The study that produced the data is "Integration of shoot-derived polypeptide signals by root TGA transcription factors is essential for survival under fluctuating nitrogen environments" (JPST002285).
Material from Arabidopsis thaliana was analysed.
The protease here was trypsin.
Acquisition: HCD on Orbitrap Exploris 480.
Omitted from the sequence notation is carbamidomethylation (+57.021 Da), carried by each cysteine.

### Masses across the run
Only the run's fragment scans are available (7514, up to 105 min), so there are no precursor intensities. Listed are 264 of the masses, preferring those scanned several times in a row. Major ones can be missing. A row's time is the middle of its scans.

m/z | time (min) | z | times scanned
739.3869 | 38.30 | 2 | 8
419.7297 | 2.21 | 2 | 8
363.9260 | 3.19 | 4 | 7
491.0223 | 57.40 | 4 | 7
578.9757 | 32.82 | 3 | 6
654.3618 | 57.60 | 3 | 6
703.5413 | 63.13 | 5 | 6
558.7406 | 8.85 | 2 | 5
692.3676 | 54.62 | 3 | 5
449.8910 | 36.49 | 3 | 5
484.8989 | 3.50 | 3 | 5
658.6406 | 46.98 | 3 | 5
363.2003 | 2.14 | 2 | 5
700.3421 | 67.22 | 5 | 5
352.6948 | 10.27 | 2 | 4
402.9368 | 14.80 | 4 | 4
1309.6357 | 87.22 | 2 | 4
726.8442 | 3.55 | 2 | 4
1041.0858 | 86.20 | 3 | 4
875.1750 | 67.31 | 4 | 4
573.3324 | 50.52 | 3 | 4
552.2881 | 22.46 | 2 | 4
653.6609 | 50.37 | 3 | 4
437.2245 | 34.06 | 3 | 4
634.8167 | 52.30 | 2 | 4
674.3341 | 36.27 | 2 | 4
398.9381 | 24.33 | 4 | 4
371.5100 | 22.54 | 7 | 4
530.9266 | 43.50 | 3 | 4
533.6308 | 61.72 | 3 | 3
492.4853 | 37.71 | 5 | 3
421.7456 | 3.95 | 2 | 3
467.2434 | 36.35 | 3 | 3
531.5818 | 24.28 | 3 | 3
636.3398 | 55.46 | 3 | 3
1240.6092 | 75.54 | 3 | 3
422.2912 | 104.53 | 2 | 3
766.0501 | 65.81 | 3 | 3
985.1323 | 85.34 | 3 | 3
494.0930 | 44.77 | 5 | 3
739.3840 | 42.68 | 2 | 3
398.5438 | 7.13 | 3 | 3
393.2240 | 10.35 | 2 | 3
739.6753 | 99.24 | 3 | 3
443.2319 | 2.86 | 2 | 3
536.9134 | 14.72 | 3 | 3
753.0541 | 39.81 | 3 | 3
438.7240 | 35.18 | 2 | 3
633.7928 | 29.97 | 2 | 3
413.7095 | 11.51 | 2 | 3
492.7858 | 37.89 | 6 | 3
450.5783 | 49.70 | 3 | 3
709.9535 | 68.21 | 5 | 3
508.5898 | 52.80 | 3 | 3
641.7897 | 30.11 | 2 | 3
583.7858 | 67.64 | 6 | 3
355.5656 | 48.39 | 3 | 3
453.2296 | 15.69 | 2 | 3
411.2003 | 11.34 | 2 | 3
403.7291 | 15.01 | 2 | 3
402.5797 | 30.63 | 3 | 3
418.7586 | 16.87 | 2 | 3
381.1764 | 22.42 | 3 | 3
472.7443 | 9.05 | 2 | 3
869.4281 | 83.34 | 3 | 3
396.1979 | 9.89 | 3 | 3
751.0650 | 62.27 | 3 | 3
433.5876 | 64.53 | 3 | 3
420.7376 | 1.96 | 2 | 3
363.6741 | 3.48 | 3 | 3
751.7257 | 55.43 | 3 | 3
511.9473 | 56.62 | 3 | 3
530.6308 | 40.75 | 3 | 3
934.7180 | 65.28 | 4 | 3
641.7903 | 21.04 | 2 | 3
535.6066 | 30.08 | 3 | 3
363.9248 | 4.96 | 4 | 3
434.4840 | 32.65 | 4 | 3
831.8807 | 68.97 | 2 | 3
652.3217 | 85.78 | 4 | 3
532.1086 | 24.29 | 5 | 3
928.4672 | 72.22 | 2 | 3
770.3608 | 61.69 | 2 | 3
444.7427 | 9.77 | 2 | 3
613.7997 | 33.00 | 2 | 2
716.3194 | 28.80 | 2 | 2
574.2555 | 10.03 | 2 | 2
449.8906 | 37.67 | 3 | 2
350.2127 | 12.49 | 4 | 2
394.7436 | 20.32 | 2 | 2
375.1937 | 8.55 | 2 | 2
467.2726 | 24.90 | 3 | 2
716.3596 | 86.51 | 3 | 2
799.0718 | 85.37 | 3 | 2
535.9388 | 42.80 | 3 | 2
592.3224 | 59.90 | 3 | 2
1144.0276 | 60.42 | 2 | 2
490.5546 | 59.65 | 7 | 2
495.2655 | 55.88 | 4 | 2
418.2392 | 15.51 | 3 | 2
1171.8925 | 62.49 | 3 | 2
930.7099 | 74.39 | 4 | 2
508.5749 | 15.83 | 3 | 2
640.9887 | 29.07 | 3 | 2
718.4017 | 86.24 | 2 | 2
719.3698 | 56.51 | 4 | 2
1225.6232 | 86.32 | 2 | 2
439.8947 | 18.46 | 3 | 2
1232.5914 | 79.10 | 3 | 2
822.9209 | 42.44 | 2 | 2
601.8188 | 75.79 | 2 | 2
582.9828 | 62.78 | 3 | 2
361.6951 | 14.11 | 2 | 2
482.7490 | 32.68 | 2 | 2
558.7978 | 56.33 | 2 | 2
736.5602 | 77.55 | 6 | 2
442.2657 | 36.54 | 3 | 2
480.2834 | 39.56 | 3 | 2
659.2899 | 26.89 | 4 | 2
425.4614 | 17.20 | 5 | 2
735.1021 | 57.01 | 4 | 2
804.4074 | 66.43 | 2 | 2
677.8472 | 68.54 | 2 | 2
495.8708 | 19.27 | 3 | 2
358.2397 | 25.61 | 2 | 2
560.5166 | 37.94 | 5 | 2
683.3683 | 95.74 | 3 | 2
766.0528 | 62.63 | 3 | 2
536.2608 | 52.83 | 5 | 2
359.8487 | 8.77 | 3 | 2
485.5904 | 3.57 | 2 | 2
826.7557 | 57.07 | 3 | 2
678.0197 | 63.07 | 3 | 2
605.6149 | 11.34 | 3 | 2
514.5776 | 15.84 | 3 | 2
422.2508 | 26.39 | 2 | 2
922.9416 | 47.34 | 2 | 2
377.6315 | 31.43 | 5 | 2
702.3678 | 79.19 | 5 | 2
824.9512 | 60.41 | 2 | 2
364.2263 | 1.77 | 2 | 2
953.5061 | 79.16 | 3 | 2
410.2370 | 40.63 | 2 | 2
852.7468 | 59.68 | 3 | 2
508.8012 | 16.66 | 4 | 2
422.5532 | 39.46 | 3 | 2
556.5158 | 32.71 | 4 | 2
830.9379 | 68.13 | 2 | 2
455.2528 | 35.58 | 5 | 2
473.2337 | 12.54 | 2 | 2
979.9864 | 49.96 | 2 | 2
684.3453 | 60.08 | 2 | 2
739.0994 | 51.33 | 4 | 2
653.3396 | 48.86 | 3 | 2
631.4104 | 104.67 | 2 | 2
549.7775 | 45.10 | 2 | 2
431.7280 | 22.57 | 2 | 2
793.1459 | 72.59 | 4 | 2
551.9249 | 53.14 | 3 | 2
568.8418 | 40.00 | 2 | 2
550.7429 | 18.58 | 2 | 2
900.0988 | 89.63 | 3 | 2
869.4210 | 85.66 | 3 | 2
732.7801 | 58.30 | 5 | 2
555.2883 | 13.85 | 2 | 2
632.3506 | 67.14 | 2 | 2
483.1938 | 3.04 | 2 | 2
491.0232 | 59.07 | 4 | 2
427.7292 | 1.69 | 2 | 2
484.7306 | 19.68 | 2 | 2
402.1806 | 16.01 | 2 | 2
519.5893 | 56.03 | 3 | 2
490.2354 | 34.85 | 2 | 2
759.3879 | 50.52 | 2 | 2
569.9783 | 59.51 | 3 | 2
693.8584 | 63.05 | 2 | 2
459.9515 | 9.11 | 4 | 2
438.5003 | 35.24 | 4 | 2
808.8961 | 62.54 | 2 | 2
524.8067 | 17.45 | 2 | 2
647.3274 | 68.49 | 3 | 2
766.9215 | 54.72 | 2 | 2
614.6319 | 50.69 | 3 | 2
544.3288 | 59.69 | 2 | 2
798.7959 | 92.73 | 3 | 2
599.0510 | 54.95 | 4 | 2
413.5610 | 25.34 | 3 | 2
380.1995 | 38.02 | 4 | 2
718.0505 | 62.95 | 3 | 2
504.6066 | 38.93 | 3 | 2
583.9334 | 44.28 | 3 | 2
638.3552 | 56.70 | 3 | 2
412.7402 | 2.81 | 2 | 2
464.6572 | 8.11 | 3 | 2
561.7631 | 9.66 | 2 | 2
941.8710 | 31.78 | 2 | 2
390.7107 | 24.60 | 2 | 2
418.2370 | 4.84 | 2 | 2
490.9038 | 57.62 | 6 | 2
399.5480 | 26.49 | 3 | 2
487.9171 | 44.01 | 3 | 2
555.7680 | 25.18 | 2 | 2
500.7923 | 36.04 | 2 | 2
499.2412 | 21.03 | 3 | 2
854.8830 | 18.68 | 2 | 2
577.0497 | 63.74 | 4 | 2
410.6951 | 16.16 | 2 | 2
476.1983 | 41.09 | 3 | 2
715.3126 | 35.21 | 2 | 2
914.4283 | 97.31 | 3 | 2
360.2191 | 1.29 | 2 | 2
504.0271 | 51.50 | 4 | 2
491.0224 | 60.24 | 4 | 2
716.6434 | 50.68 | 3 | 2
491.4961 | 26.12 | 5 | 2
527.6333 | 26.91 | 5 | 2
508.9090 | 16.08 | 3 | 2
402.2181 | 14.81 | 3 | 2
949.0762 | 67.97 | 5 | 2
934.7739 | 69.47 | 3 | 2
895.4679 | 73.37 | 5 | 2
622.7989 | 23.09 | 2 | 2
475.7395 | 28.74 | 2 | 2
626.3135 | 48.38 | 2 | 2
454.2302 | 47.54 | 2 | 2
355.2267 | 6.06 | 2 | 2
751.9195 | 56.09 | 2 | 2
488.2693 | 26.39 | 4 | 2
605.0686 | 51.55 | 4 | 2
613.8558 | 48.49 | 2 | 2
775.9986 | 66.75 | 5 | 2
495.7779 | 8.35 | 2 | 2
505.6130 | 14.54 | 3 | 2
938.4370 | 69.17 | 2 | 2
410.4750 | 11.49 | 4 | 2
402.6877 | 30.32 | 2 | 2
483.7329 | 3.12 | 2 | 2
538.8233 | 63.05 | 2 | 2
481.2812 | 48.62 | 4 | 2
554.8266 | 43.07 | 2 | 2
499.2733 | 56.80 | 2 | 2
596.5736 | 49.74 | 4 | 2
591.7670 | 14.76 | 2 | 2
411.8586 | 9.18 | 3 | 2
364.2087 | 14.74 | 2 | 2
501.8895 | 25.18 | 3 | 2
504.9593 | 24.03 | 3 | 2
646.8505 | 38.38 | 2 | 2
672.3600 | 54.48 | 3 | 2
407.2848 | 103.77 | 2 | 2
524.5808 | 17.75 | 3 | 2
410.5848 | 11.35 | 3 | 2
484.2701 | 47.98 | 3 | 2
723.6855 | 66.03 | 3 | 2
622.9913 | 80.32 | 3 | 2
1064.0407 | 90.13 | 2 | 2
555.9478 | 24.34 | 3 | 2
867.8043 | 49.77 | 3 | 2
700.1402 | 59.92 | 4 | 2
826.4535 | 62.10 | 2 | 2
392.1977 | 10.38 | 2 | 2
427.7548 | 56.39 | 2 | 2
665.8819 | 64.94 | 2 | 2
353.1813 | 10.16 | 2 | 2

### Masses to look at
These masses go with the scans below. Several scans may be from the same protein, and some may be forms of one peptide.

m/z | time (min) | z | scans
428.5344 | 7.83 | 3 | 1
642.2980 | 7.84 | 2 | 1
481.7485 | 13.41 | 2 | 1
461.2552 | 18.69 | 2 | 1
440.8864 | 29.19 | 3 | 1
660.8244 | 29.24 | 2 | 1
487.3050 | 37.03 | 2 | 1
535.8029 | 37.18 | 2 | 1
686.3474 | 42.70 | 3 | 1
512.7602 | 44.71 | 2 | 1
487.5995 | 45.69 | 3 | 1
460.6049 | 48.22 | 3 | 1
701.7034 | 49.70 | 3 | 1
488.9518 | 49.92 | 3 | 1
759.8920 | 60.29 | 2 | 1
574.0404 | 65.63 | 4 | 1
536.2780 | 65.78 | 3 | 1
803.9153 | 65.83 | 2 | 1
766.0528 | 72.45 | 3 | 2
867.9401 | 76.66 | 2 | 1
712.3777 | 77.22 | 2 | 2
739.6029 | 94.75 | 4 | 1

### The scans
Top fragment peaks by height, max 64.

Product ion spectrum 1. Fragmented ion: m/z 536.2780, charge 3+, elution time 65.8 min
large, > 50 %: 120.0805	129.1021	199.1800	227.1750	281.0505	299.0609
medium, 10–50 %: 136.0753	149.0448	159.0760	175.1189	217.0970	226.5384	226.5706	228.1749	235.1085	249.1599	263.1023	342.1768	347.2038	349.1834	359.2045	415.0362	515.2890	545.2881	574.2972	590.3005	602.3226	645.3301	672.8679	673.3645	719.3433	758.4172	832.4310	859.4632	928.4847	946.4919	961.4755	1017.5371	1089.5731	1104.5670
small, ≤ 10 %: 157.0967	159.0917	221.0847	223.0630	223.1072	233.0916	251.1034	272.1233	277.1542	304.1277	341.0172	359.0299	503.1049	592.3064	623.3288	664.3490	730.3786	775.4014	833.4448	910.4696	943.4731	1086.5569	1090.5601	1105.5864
Best match: FDVGVKEIEGWTAR - near certain, 99%
From: Small ribosomal subunit protein uS8z/uS8w (RPS15AA, P42798) (or a close relative)
Assigned peaks: 120.0805: immonium F, 159.0917: immonium W, 175.1189: y1, 235.1085: a2, 263.1023: b2, 272.1233: internal-DVG, 347.2038: y3, 545.2881: y9²⁺, 590.3005: y5, 623.3288: y11²⁺, 664.3490: y12-NH3²⁺, 672.8679: y12²⁺, 719.3433: y6, 730.3786: y13²⁺, 775.4014: b7, 832.4310: y7, 943.4731: y8-H2O, 961.4755: y8, 1017.5371: b9, 1089.5731: y9

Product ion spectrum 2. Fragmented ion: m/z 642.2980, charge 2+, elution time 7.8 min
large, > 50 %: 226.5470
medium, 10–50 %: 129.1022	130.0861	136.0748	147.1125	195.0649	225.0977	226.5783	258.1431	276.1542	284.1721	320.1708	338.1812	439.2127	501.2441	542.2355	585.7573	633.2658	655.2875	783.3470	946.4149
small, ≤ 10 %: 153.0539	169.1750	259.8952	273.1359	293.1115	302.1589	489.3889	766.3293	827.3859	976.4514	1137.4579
Best match: LSHYQSEYEK - near certain, 99%
From: GPI mannosyltransferase I (AT9943_LOCUS19758, A0A7G2FE76)
Assigned peaks: 129.1022: y1-H2O, 130.0861: y1-NH3, 136.0748: immonium Y, 147.1125: y1, 225.0977: internal-SH, 258.1431: y2-H2O, 276.1542: y2, 293.1115: internal-EY, 320.1708: b3-H2O, 338.1812: b3, 439.2127: y3, 501.2441: b4, 542.2355: y8²⁺, 585.7573: y9²⁺, 655.2875: y5, 766.3293: y6-NH3, 783.3470: y6, 946.4149: y7

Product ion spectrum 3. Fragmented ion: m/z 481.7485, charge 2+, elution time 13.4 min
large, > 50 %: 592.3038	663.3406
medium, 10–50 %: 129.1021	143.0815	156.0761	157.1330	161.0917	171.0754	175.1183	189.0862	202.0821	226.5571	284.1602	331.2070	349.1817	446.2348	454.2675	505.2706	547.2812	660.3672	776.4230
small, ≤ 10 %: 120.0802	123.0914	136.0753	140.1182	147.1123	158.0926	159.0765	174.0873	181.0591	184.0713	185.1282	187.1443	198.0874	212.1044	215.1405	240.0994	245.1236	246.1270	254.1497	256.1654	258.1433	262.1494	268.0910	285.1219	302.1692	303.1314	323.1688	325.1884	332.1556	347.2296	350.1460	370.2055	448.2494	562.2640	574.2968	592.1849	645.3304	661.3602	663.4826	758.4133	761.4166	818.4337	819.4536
Best match: NSTLTSPSR - near certain, 98%
From: Phenylcoumaran benzylic ether reductase 1 (PCBER1, Q9T030)
Assigned peaks: 158.0926: y1-NH3, 174.0873: a2, 175.1183: y1, 184.0713: b2-H2O, 202.0821: b2, 245.1236: y2-NH3, 262.1494: y2, 285.1219: b3-H2O, 303.1314: b3, 446.2348: y4, 547.2812: y5, 660.3672: y6, 761.4166: y7

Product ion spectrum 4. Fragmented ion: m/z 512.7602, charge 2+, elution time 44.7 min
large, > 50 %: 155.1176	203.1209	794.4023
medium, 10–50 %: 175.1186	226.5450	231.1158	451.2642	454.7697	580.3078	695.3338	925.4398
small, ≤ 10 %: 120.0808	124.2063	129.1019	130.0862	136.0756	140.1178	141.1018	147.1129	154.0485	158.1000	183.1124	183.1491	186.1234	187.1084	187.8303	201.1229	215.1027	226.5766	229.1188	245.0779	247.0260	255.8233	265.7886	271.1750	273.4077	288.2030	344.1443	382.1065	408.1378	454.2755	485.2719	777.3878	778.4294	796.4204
Best match: VMVDEYLR - near certain, 99%
From: GPI mannosyltransferase I (AT9943_LOCUS19758, A0A7G2FE76)
Assigned peaks: 136.0756: immonium Y, 175.1186: y1, 187.1084: internal-VD-CO, 203.1209: a2, 215.1027: internal-VD, 231.1158: b2, 245.0779: internal-DE, 271.1750: y2-NH3, 288.2030: y2, 344.1443: internal-VDE, 408.1378: internal-DEY, 451.2642: y3, 580.3078: y4, 695.3338: y5, 794.4023: y6, 925.4398: y7

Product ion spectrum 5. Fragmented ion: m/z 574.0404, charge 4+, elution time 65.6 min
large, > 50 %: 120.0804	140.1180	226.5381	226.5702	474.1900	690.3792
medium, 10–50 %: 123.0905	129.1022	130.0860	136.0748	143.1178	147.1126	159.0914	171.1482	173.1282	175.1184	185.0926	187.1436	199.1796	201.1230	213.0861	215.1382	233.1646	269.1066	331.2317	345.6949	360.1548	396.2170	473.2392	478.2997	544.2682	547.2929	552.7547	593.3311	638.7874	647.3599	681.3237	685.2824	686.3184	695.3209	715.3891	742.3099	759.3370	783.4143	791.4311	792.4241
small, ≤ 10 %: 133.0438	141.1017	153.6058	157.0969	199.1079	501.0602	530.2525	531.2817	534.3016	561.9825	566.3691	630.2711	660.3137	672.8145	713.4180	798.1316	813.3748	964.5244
Best match: SRDDPNGKFSDGLITPDFLAK - near certain, 99%
From: GDSL esterase/lipase 22 (GLL22, Q1H583)
Assigned peaks: 120.0804: immonium F, 129.1022: y1-H2O, 130.0860: y1-NH3, 147.1126: y1, 201.1230: y2-NH3, 331.2317: y3, 345.6949: y6²⁺, 360.1548: internal-PDF, 396.2170: y7²⁺, 473.2392: internal-PDFL, 474.1900: b4, 478.2997: y4, 552.7547: b10²⁺, 593.3311: y5, 630.2711: b12-NH3²⁺, 638.7874: b12²⁺, 685.2824: b6, 686.3184: b13-H2O²⁺, 690.3792: y6, 695.3209: b13²⁺, 742.3099: b7, 791.4311: y7

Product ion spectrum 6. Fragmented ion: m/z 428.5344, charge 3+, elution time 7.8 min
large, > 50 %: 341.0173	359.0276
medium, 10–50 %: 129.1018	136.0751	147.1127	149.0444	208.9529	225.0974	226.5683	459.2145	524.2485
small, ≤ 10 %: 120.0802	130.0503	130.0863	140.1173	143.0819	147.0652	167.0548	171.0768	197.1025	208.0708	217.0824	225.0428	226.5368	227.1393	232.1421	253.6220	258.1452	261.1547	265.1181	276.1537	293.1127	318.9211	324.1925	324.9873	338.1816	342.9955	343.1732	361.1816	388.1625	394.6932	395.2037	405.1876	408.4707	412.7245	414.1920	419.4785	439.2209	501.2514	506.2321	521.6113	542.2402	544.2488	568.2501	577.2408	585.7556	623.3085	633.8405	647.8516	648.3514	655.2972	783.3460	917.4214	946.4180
The same neutral mass as scan 2, in a different charge state and at about the same time. The peaks in common include scan 2's y1, y2, y3, y5, y6, y7, y8²⁺ and y9²⁺.
Best match: LSHYQSEYEK - near certain, 99%
From: GPI mannosyltransferase I (AT9943_LOCUS19758, A0A7G2FE76)
Assigned peaks: 129.1018: y1-H2O, 130.0863: y1-NH3, 136.0751: immonium Y, 147.1127: y1, 258.1452: y2-H2O, 276.1537: y2, 338.1816: b3, 414.1920: b7-H2O²⁺, 439.2209: y3, 501.2514: b4, 542.2402: y8²⁺, 568.2501: y4, 577.2408: y9-NH3²⁺, 585.7556: y9²⁺, 655.2972: y5, 783.3460: y6, 946.4180: y7

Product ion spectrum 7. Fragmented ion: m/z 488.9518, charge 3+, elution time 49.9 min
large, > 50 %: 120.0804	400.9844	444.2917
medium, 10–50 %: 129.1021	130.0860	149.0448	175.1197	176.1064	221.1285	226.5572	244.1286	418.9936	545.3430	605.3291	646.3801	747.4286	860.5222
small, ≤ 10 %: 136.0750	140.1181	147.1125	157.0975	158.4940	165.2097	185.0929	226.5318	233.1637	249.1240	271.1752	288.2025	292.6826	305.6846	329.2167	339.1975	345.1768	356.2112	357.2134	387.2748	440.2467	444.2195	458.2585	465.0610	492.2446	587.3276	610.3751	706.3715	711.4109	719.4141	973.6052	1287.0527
Best match: FTDKIITTTGVLR - near certain, 99%
From: SKS6 (AXX17_At1g38570, A0A178W7S3)
Assigned peaks: 120.0804: immonium F, 129.1021: internal-GV-CO, 157.0975: internal-GV, 175.1197: y1, 221.1285: a2, 244.1286: internal-DK, 249.1240: b2, 271.1752: y2-NH3, 288.2025: y2, 345.1768: internal-TDK, 357.2134: internal-DKI, 387.2748: y3, 444.2917: y4, 458.2585: internal-TDKI, 492.2446: b4, 545.3430: y5, 587.3276: b5-H2O, 605.3291: b5, 646.3801: y6, 747.4286: y7, 860.5222: y8, 973.6052: y9

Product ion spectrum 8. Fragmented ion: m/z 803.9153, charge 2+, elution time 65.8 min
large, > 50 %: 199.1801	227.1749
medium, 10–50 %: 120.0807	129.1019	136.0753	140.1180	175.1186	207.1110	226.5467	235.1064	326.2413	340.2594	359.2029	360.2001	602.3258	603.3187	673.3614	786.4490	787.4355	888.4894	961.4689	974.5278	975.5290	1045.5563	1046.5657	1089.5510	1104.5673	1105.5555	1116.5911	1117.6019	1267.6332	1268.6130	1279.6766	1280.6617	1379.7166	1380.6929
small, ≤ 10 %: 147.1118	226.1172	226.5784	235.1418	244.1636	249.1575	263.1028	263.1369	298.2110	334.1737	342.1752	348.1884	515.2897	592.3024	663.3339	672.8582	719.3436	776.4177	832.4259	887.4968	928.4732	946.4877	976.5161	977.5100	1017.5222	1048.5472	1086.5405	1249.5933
The same neutral mass as scan 1, at another charge and at about the same time. Recurring here: scan 1's b2, b9, y1, y6, y7, y8, y9 and y12²⁺.
Best match: FDVGVKEIEGWTAR - very likely, 90%
From: Small ribosomal subunit protein uS8z/uS8w (RPS15AA, P42798) (or a close relative)
Assigned peaks: 120.0807: immonium F, 175.1186: y1, 235.1064: a2, 263.1028: b2, 334.1737: a3, 672.8582: y12²⁺, 719.3436: y6, 832.4259: y7, 888.4894: b8, 961.4689: y8, 1017.5222: b9, 1089.5510: y9

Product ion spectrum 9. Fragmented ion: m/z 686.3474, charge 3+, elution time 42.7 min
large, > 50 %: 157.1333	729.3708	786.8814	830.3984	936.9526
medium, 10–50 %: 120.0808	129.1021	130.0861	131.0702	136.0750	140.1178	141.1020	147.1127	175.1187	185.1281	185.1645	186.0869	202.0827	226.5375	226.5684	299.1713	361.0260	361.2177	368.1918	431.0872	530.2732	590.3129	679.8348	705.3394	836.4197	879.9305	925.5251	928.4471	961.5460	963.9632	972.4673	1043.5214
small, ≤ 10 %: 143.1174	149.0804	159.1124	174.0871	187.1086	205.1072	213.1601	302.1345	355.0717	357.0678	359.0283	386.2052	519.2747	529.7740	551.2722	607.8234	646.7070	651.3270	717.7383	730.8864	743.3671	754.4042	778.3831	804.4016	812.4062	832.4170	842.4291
Best match: LANSVDVGSLRDPQEDSVR - near certain, 99%
From: Cytochrome b-c1 complex subunit Rieske-1, mitochondrial (UCR1-1, Q94JS0) (or a close relative)
Assigned peaks: 157.1333: a2, 159.1124: internal-SV-CO, 174.0871: internal-NS-CO, 175.1187: y1, 185.1281: b2, 186.0869: internal-AN, 187.1086: internal-SV, 202.0827: internal-NS, 299.1713: b3, 302.1345: internal-SVD, 361.2177: y3, 368.1918: b4-H2O, 386.2052: b4, 551.2722: y9²⁺, 651.3270: y11²⁺, 679.8348: y12²⁺, 729.3708: y13²⁺, 786.8814: y14²⁺, 830.3984: y7, 836.4197: y15²⁺, 879.9305: y16²⁺, 928.4471: y17-NH3²⁺, 936.9526: y17²⁺, 963.9632: y18-NH3²⁺, 972.4673: y18²⁺

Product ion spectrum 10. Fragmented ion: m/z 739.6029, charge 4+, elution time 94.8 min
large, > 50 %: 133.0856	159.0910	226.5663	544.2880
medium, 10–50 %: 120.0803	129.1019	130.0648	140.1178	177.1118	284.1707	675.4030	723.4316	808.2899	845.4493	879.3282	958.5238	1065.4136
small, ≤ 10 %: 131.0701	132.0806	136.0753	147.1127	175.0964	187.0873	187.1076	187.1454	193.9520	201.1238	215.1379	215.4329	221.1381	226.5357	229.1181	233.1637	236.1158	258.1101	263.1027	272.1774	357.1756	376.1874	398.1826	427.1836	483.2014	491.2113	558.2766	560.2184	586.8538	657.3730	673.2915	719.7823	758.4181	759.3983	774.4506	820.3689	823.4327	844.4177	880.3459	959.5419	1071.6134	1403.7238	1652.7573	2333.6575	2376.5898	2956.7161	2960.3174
Best match: KTCDGMDAWIFDIDDTLLSTIPYHK - very likely, 90%
From: Uncharacterized protein (AXX17_At5g42130, A0A178UIR5)
Assigned peaks: 120.0803: immonium F, 129.1019: y1-H2O, 136.0753: immonium Y, 147.1127: y1, 159.0910: immonium W, 284.1707: y2, 376.1874: internal-IFD, 398.1826: internal-PYH, 491.2113: internal-FDID, 544.2880: y4, 657.3730: y5, 758.4181: y6, 808.2899: b7, 845.4493: y7, 879.3282: b8, 958.5238: y8, 1065.4136: b9, 1071.6134: y9

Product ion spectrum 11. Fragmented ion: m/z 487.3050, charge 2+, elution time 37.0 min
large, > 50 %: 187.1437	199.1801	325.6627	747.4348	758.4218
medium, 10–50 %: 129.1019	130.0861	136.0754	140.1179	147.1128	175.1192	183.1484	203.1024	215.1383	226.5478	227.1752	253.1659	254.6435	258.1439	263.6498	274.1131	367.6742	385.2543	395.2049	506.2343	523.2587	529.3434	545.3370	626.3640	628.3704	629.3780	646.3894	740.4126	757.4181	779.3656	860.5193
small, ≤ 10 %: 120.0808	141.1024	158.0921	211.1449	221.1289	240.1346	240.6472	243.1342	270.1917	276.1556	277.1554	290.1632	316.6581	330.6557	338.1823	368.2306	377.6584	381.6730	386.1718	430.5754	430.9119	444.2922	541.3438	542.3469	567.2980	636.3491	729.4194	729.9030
Against scan 7, the neutral mass is about 491.24 Da lighter. Recurring here: that scan's y1, y4, y5, y6, y7 and y8.
Best match: IITTTGVLR - near certain, 99%
From: SKS6 (AXX17_At1g38570, A0A178W7S3)
Assigned peaks: 158.0921: y1-NH3, 175.1192: y1, 199.1801: a2, 227.1752: b2, 240.1346: internal-TGV-H2O, 258.1439: internal-TGV, 270.1917: y2-H2O, 444.2922: y4, 545.3370: y5, 646.3894: y6, 729.4194: y7-H2O, 747.4348: y7, 860.5193: y8

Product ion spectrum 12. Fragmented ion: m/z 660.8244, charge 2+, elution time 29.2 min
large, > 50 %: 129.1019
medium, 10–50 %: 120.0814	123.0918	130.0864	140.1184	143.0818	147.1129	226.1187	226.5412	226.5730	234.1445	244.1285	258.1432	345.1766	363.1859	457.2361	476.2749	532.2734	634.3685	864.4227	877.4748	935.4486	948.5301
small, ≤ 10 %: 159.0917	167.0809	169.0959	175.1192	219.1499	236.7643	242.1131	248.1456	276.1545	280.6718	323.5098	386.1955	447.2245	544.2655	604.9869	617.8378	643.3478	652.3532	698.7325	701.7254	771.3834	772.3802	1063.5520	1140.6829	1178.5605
Best match: AADKASDWLESK - near certain, 99%
From: GPI mannosyltransferase I (AT9943_LOCUS19758, A0A7G2FE76)
Assigned peaks: 129.1019: y1-H2O, 130.0864: y1-NH3, 143.0818: b2, 147.1129: y1, 159.0917: immonium W, 234.1445: y2, 345.1766: y3-H2O, 363.1859: y3, 457.2361: b5, 476.2749: y4, 532.2734: y9²⁺, 544.2655: b6, 864.4227: y7, 935.4486: y8, 1063.5520: y9, 1178.5605: y10

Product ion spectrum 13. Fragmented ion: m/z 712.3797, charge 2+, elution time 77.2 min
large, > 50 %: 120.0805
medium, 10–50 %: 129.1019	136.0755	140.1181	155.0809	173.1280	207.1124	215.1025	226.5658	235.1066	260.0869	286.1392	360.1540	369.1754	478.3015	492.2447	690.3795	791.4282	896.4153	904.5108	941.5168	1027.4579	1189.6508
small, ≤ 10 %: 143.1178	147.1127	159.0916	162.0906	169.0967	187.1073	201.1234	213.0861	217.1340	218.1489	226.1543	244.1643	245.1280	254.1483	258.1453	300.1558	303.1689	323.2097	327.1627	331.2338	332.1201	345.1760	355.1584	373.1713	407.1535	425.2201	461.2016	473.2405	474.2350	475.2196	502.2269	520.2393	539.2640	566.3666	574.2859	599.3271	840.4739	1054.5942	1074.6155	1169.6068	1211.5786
Against scan 5, this peptide measures about 869.39 Da lighter. Recurring here: that scan's y1, y3, y4, y6 and y7.
Best match: FSDGLITPDFLAK - near certain, 99%
From: GDSL esterase/lipase 22 (GLL22, Q1H583)
Assigned peaks: 120.0805: immonium F, 129.1019: y1-H2O, 147.1127: y1, 201.1234: y2-NH3, 207.1124: a2, 213.0861: internal-PD, 218.1489: y2, 235.1066: b2, 260.0869: internal-SDG, 331.2338: y3, 332.1201: b3-H2O, 360.1540: internal-PDF, 373.1713: internal-SDGL, 407.1535: b4, 461.2016: internal-TPDF, 473.2405: internal-PDFL, 478.3015: y4, 492.2447: a5, 502.2269: b5-H2O, 520.2393: b5, 690.3795: y6, 791.4282: y7, 904.5108: y8, 1074.6155: y10, 1189.6508: y11
Another precursor seems to contribute: VDALMDEINFMK [z=2] - 215.1025: b2, 286.1392: b3, 425.2201: y3, 539.2640: y4, 896.4153: y7, 1027.4579: y8, 1211.5786: y10

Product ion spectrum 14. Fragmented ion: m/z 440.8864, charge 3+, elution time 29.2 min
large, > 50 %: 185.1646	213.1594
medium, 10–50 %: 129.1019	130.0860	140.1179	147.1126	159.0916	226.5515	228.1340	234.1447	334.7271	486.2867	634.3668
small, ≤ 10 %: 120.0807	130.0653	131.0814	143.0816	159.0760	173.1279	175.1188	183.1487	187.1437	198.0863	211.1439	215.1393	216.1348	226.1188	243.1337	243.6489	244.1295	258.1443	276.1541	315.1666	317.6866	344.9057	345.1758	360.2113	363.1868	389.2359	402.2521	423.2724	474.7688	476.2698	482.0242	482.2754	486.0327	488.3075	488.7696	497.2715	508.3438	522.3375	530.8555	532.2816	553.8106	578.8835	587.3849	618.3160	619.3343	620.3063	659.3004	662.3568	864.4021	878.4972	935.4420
The same neutral mass as scan 12, at another charge and at about the same time. The peaks in common include that scan's b2, y1, y2, y3, y4, y8 and y9²⁺.
Best match: AADKASDWLESK - near certain, 99%
From: GPI mannosyltransferase I (AT9943_LOCUS19758, A0A7G2FE76)
Assigned peaks: 129.1019: y1-H2O, 130.0860: y1-NH3, 143.0816: b2, 147.1126: y1, 159.0916: immonium W, 216.1348: y2-H2O, 234.1447: y2, 345.1758: y3-H2O, 363.1868: y3, 476.2698: y4, 532.2816: y9²⁺, 659.3004: b7, 662.3568: y5, 864.4021: y7, 935.4420: y8

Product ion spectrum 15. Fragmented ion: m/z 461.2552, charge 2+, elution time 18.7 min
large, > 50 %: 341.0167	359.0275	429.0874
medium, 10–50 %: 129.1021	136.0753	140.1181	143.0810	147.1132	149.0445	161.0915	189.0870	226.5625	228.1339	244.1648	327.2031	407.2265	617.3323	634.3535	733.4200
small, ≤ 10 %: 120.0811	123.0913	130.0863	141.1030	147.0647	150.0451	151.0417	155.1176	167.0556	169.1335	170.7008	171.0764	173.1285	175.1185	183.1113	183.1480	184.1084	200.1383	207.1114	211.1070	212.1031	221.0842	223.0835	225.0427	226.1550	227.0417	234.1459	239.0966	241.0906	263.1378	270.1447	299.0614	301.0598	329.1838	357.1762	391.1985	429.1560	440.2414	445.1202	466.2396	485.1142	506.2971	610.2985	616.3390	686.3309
Best match: STVQVYPK - near certain, 99%
From: SKS6 (AXX17_At1g38570, A0A178W7S3)
Assigned peaks: 129.1021: y1-H2O, 130.0863: y1-NH3, 136.0753: immonium Y, 147.1132: y1, 161.0915: a2, 171.0764: b2-H2O, 189.0870: b2, 226.1550: y2-H2O, 244.1648: y2, 270.1447: b3-H2O, 327.2031: internal-VQV, 329.1838: internal-TVQ, 391.1985: internal-QVY, 407.2265: y3, 506.2971: y4, 617.3323: y5-NH3, 634.3535: y5, 733.4200: y6

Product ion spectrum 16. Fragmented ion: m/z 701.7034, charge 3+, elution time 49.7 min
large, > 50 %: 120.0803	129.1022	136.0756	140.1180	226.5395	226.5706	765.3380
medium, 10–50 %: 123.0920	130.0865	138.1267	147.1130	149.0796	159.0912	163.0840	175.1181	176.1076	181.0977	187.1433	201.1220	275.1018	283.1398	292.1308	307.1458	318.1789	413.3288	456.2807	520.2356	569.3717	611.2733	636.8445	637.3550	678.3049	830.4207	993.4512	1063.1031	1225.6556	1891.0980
Best match: KVEVILNQSVDLSSASDGNK - very likely, 90%
From: GPI mannosyltransferase I (AT9943_LOCUS19758, A0A7G2FE76)
Assigned peaks: 129.1022: y1-H2O, 130.0865: y1-NH3, 147.1130: y1, 318.1789: y3, 456.2807: b4, 520.2356: y5, 569.3717: b5, 678.3049: y7, 765.3380: y8, 993.4512: y10

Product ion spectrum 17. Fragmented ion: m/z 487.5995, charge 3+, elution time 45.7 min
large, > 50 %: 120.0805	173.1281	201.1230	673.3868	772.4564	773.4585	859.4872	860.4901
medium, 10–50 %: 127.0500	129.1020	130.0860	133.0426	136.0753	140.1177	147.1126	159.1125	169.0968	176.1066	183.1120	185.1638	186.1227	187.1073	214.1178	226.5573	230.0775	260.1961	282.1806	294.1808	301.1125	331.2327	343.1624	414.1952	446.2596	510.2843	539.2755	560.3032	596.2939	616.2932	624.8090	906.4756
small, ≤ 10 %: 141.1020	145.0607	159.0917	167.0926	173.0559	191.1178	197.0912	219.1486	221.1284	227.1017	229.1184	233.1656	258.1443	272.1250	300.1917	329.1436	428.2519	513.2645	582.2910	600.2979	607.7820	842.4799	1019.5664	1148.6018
Best match: VNVELNNIRDFK - near certain, 99%
From: Uncharacterized protein (AXX17_At5g42130, A0A178UIR5)
Assigned peaks: 120.0805: immonium F, 129.1020: y1-H2O, 130.0860: y1-NH3, 147.1126: y1, 186.1227: a2, 197.0912: b2-NH3, 214.1178: b2, 294.1808: y2, 510.2843: y8²⁺, 906.4756: y7, 1019.5664: y8, 1148.6018: y9
Another precursor seems to contribute: ISVLNDALK [z=2] - 201.1230: b2, 260.1961: y2, 300.1917: b3, 331.2327: y3, 446.2596: y4, 560.3032: y5, 673.3868: y6, 772.4564: y7, 859.4872: y8

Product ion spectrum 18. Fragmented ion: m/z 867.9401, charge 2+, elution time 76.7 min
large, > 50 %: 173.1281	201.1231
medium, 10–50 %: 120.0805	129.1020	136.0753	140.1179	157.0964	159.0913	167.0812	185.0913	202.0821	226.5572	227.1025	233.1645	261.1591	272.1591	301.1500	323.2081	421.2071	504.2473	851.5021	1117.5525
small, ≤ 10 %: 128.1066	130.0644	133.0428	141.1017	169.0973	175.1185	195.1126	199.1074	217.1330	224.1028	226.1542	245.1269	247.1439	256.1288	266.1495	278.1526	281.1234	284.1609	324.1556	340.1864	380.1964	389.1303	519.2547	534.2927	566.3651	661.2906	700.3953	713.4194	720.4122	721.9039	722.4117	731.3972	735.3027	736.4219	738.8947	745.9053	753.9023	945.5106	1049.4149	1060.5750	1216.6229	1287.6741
Best match: SNVFAVGDITNIPEMK - near certain, 99%
From: GPI mannosyltransferase I (AT9943_LOCUS19758, A0A7G2FE76)
Assigned peaks: 120.0805: immonium F, 129.1020: y1-H2O, 202.0821: b2, 278.1526: y2, 301.1500: b3, 340.1864: internal-IPE, 504.2473: y4, 519.2547: b5, 945.5106: y8, 1117.5525: y10, 1216.6229: y11

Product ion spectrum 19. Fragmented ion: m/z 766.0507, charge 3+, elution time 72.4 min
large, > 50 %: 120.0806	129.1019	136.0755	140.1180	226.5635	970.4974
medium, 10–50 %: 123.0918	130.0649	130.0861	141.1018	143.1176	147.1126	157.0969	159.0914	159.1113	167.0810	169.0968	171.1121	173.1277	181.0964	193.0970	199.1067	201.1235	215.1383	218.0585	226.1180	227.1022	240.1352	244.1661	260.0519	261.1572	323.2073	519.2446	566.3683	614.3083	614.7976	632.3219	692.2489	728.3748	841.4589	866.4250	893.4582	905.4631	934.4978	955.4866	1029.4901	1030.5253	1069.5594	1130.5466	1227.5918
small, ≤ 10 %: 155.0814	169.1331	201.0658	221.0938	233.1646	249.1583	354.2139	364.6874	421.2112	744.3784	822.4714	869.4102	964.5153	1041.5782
Best match: KGPAPYNLEVPTYSFLEENK - near certain, 99%
From: Cytochrome b-c1 complex subunit Rieske-1, mitochondrial (UCR1-1, Q94JS0) (or a close relative)
Assigned peaks: 120.0806: immonium F, 129.1019: y1-H2O, 130.0861: y1-NH3, 136.0755: immonium Y, 147.1126: y1, 169.0968: b2-NH3, 226.1180: internal-GPA, 261.1572: y2, 354.2139: b4, 364.6874: b7²⁺, 519.2446: y4, 614.3083: y10²⁺, 632.3219: y5, 728.3748: b7, 841.4589: b8, 866.4250: y7, 970.4974: b9, 1029.4901: y8, 1041.5782: a10, 1069.5594: b10, 1130.5466: y9, 1227.5918: y10

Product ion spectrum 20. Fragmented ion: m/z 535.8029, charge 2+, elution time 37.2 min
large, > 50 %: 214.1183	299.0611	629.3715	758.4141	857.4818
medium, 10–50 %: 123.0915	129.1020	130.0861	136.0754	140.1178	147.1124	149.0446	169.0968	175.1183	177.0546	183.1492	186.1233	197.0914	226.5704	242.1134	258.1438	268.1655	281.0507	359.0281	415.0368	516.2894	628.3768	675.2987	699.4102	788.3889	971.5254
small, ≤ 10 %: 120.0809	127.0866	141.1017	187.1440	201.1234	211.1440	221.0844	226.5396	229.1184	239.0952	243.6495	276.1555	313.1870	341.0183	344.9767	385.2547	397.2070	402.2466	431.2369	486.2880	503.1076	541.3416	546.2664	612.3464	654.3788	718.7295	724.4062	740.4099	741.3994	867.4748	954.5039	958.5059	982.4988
Relative to scan 17, this peptide measures about 390.19 Da lighter. Recurring here: that scan's b2. Moved by the same mass: scan 17's y7 to 516.2894 (y4 here), y8 to 629.3715 (y5 here), y9 to 758.4141 (y6 here).
Best match: VNVELNNIR - near certain, 99%
From: Uncharacterized protein (AXX17_At5g42130, A0A178UIR5)
Assigned peaks: 175.1183: y1, 186.1233: a2, 197.0914: b2-NH3, 201.1234: internal-VE-CO, 214.1183: b2, 229.1184: internal-VE, 313.1870: b3, 402.2466: y3, 516.2894: y4, 612.3464: y5-NH3, 629.3715: y5, 740.4099: y6-H2O, 758.4141: y6, 857.4818: y7, 954.5039: y8-NH3, 971.5254: y8

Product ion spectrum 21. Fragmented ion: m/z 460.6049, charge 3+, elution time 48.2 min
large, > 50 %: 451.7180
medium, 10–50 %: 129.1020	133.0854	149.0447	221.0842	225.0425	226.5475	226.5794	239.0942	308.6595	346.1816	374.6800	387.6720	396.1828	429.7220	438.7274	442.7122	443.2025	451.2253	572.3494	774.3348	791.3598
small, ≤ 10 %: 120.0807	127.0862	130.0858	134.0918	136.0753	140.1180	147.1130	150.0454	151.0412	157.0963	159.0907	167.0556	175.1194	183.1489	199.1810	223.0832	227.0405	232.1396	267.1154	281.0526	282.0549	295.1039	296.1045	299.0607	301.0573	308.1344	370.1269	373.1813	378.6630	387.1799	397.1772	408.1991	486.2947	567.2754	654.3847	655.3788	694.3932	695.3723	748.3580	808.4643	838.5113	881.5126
Best match: KLPSPDGILINGR - very likely, 90%
From: SKS6 (AXX17_At1g38570, A0A178W7S3)
Assigned peaks: 175.1194: y1, 232.1396: y2, 346.1816: y3, 572.3494: y5, 695.3723: b7, 808.4643: b8

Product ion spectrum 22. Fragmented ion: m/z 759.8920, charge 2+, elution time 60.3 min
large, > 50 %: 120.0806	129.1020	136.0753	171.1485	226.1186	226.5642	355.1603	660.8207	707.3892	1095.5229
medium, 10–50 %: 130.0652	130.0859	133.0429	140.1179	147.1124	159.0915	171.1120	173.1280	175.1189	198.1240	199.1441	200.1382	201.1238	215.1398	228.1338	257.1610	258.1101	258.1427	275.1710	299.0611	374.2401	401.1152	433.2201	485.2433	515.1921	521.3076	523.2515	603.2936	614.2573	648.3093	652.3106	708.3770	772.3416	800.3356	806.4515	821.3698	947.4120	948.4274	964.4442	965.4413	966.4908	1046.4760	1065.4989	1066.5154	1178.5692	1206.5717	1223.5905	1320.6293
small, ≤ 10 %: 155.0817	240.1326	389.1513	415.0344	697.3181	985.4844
Best match: VVPQECVWFVQK - near certain, 99%
From: Uncharacterized protein (AXX17_At5g42130, A0A178UIR5)
Assigned peaks: 120.0806: immonium F, 129.1020: y1-H2O, 130.0859: y1-NH3, 133.0429: immonium C(cam), 147.1124: y1, 159.0915: immonium W, 171.1485: a2, 198.1240: internal-PQ-CO, 199.1441: b2, 200.1382: internal-VQ-CO, 226.1186: internal-PQ, 228.1338: internal-VQ, 257.1610: y2-H2O, 258.1101: internal-QE, 258.1427: y2-NH3, 275.1710: y2, 355.1603: internal-PQE, 374.2401: y3, 389.1513: internal-ECV, 433.2201: internal-VWF, 515.1921: internal-PQEC, 521.3076: y4, 603.2936: y9-H2O²⁺, 614.2573: internal-PQECV, 652.3106: y10-NH3²⁺, 660.8207: y10²⁺, 707.3892: y5, 800.3356: internal-PQECVW, 806.4515: y6, 966.4908: y7, 1095.5229: y8, 1206.5717: y9-NH3, 1223.5905: y9, 1320.6293: y10

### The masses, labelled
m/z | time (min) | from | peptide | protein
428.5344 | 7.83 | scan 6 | LSHYQSEYEK | GPI mannosyltransferase I (A0A7G2FE76)
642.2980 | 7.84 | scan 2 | LSHYQSEYEK | GPI mannosyltransferase I (A0A7G2FE76)
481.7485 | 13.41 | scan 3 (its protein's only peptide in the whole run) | NSTLTSPSR | PCBER1 (rests on one peptide)
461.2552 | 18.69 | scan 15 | STVQVYPK | SKS6 (A0A178W7S3)
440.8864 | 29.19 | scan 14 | AADKASDWLESK | GPI mannosyltransferase I (A0A7G2FE76)
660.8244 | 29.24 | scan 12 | AADKASDWLESK | GPI mannosyltransferase I (A0A7G2FE76)
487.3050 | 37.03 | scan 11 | IITTTGVLR | SKS6 (A0A178W7S3)
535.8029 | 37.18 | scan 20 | VNVELNNIR | Uncharacterized protein (A0A178UIR5)
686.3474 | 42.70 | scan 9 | LANSVDVGSLRDPQEDSVR | UCR1-1 (or a close relative)
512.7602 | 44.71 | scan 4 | VMVDEYLR | GPI mannosyltransferase I (A0A7G2FE76)
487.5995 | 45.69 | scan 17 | VNVELNNIRDFK | Uncharacterized protein (A0A178UIR5)
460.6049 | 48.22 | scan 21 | KLPSPDGILINGR | SKS6 (A0A178W7S3)
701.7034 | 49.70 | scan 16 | KVEVILNQSVDLSSASDGNK | GPI mannosyltransferase I (A0A7G2FE76)
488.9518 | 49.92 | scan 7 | FTDKIITTTGVLR | SKS6 (A0A178W7S3)
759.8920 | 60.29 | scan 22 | VVPQECVWFVQK | Uncharacterized protein (A0A178UIR5)
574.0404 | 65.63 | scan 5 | SRDDPNGKFSDGLITPDFLAK | GLL22
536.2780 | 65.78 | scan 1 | FDVGVKEIEGWTAR | RPS15AA (or a close relative)
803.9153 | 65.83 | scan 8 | FDVGVKEIEGWTAR | RPS15AA (or a close relative)
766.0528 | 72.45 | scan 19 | KGPAPYNLEVPTYSFLEENK | UCR1-1 (or a close relative)
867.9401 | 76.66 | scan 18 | SNVFAVGDITNIPEMK | GPI mannosyltransferase I (A0A7G2FE76)
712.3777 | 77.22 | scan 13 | FSDGLITPDFLAK | GLL22
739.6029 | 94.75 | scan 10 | KTCDGMDAWIFDIDDTLLSTIPYHK | Uncharacterized protein (A0A178UIR5)

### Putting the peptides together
- Scans 2, 4, 6, 12, 14, 16 and 18: 5 peptides of GPI mannosyltransferase I (AT9943_LOCUS19758, A0A7G2FE76). These scans cover residues 121-130, 179-210, 253-260 and 265-280 of its 751 residues.
- Scans 5 and 13: 2 peptides of GDSL esterase/lipase 22 (GLL22, Q1H583). These scans cover residues 68-88 of its 391 residues.
- Scans 7, 11, 15 and 21: 4 peptides of SKS6 (AXX17_At1g38570, A0A178W7S3). These scans cover residues 186-198, 281-293 and 469-476 of its 542 residues.
- Scans 9 and 19: 2 peptides of Cytochrome b-c1 complex subunit Rieske-1, mitochondrial (UCR1-1, Q94JS0). These scans cover residues 184-202 and 249-268 of its 272 residues. Each could also come from a close relative.
- Scans 10, 17, 20 and 22: 4 peptides of Uncharacterized protein (AXX17_At5g42130, A0A178UIR5). These scans cover residues 61-84 and 114-138 of its 272 residues.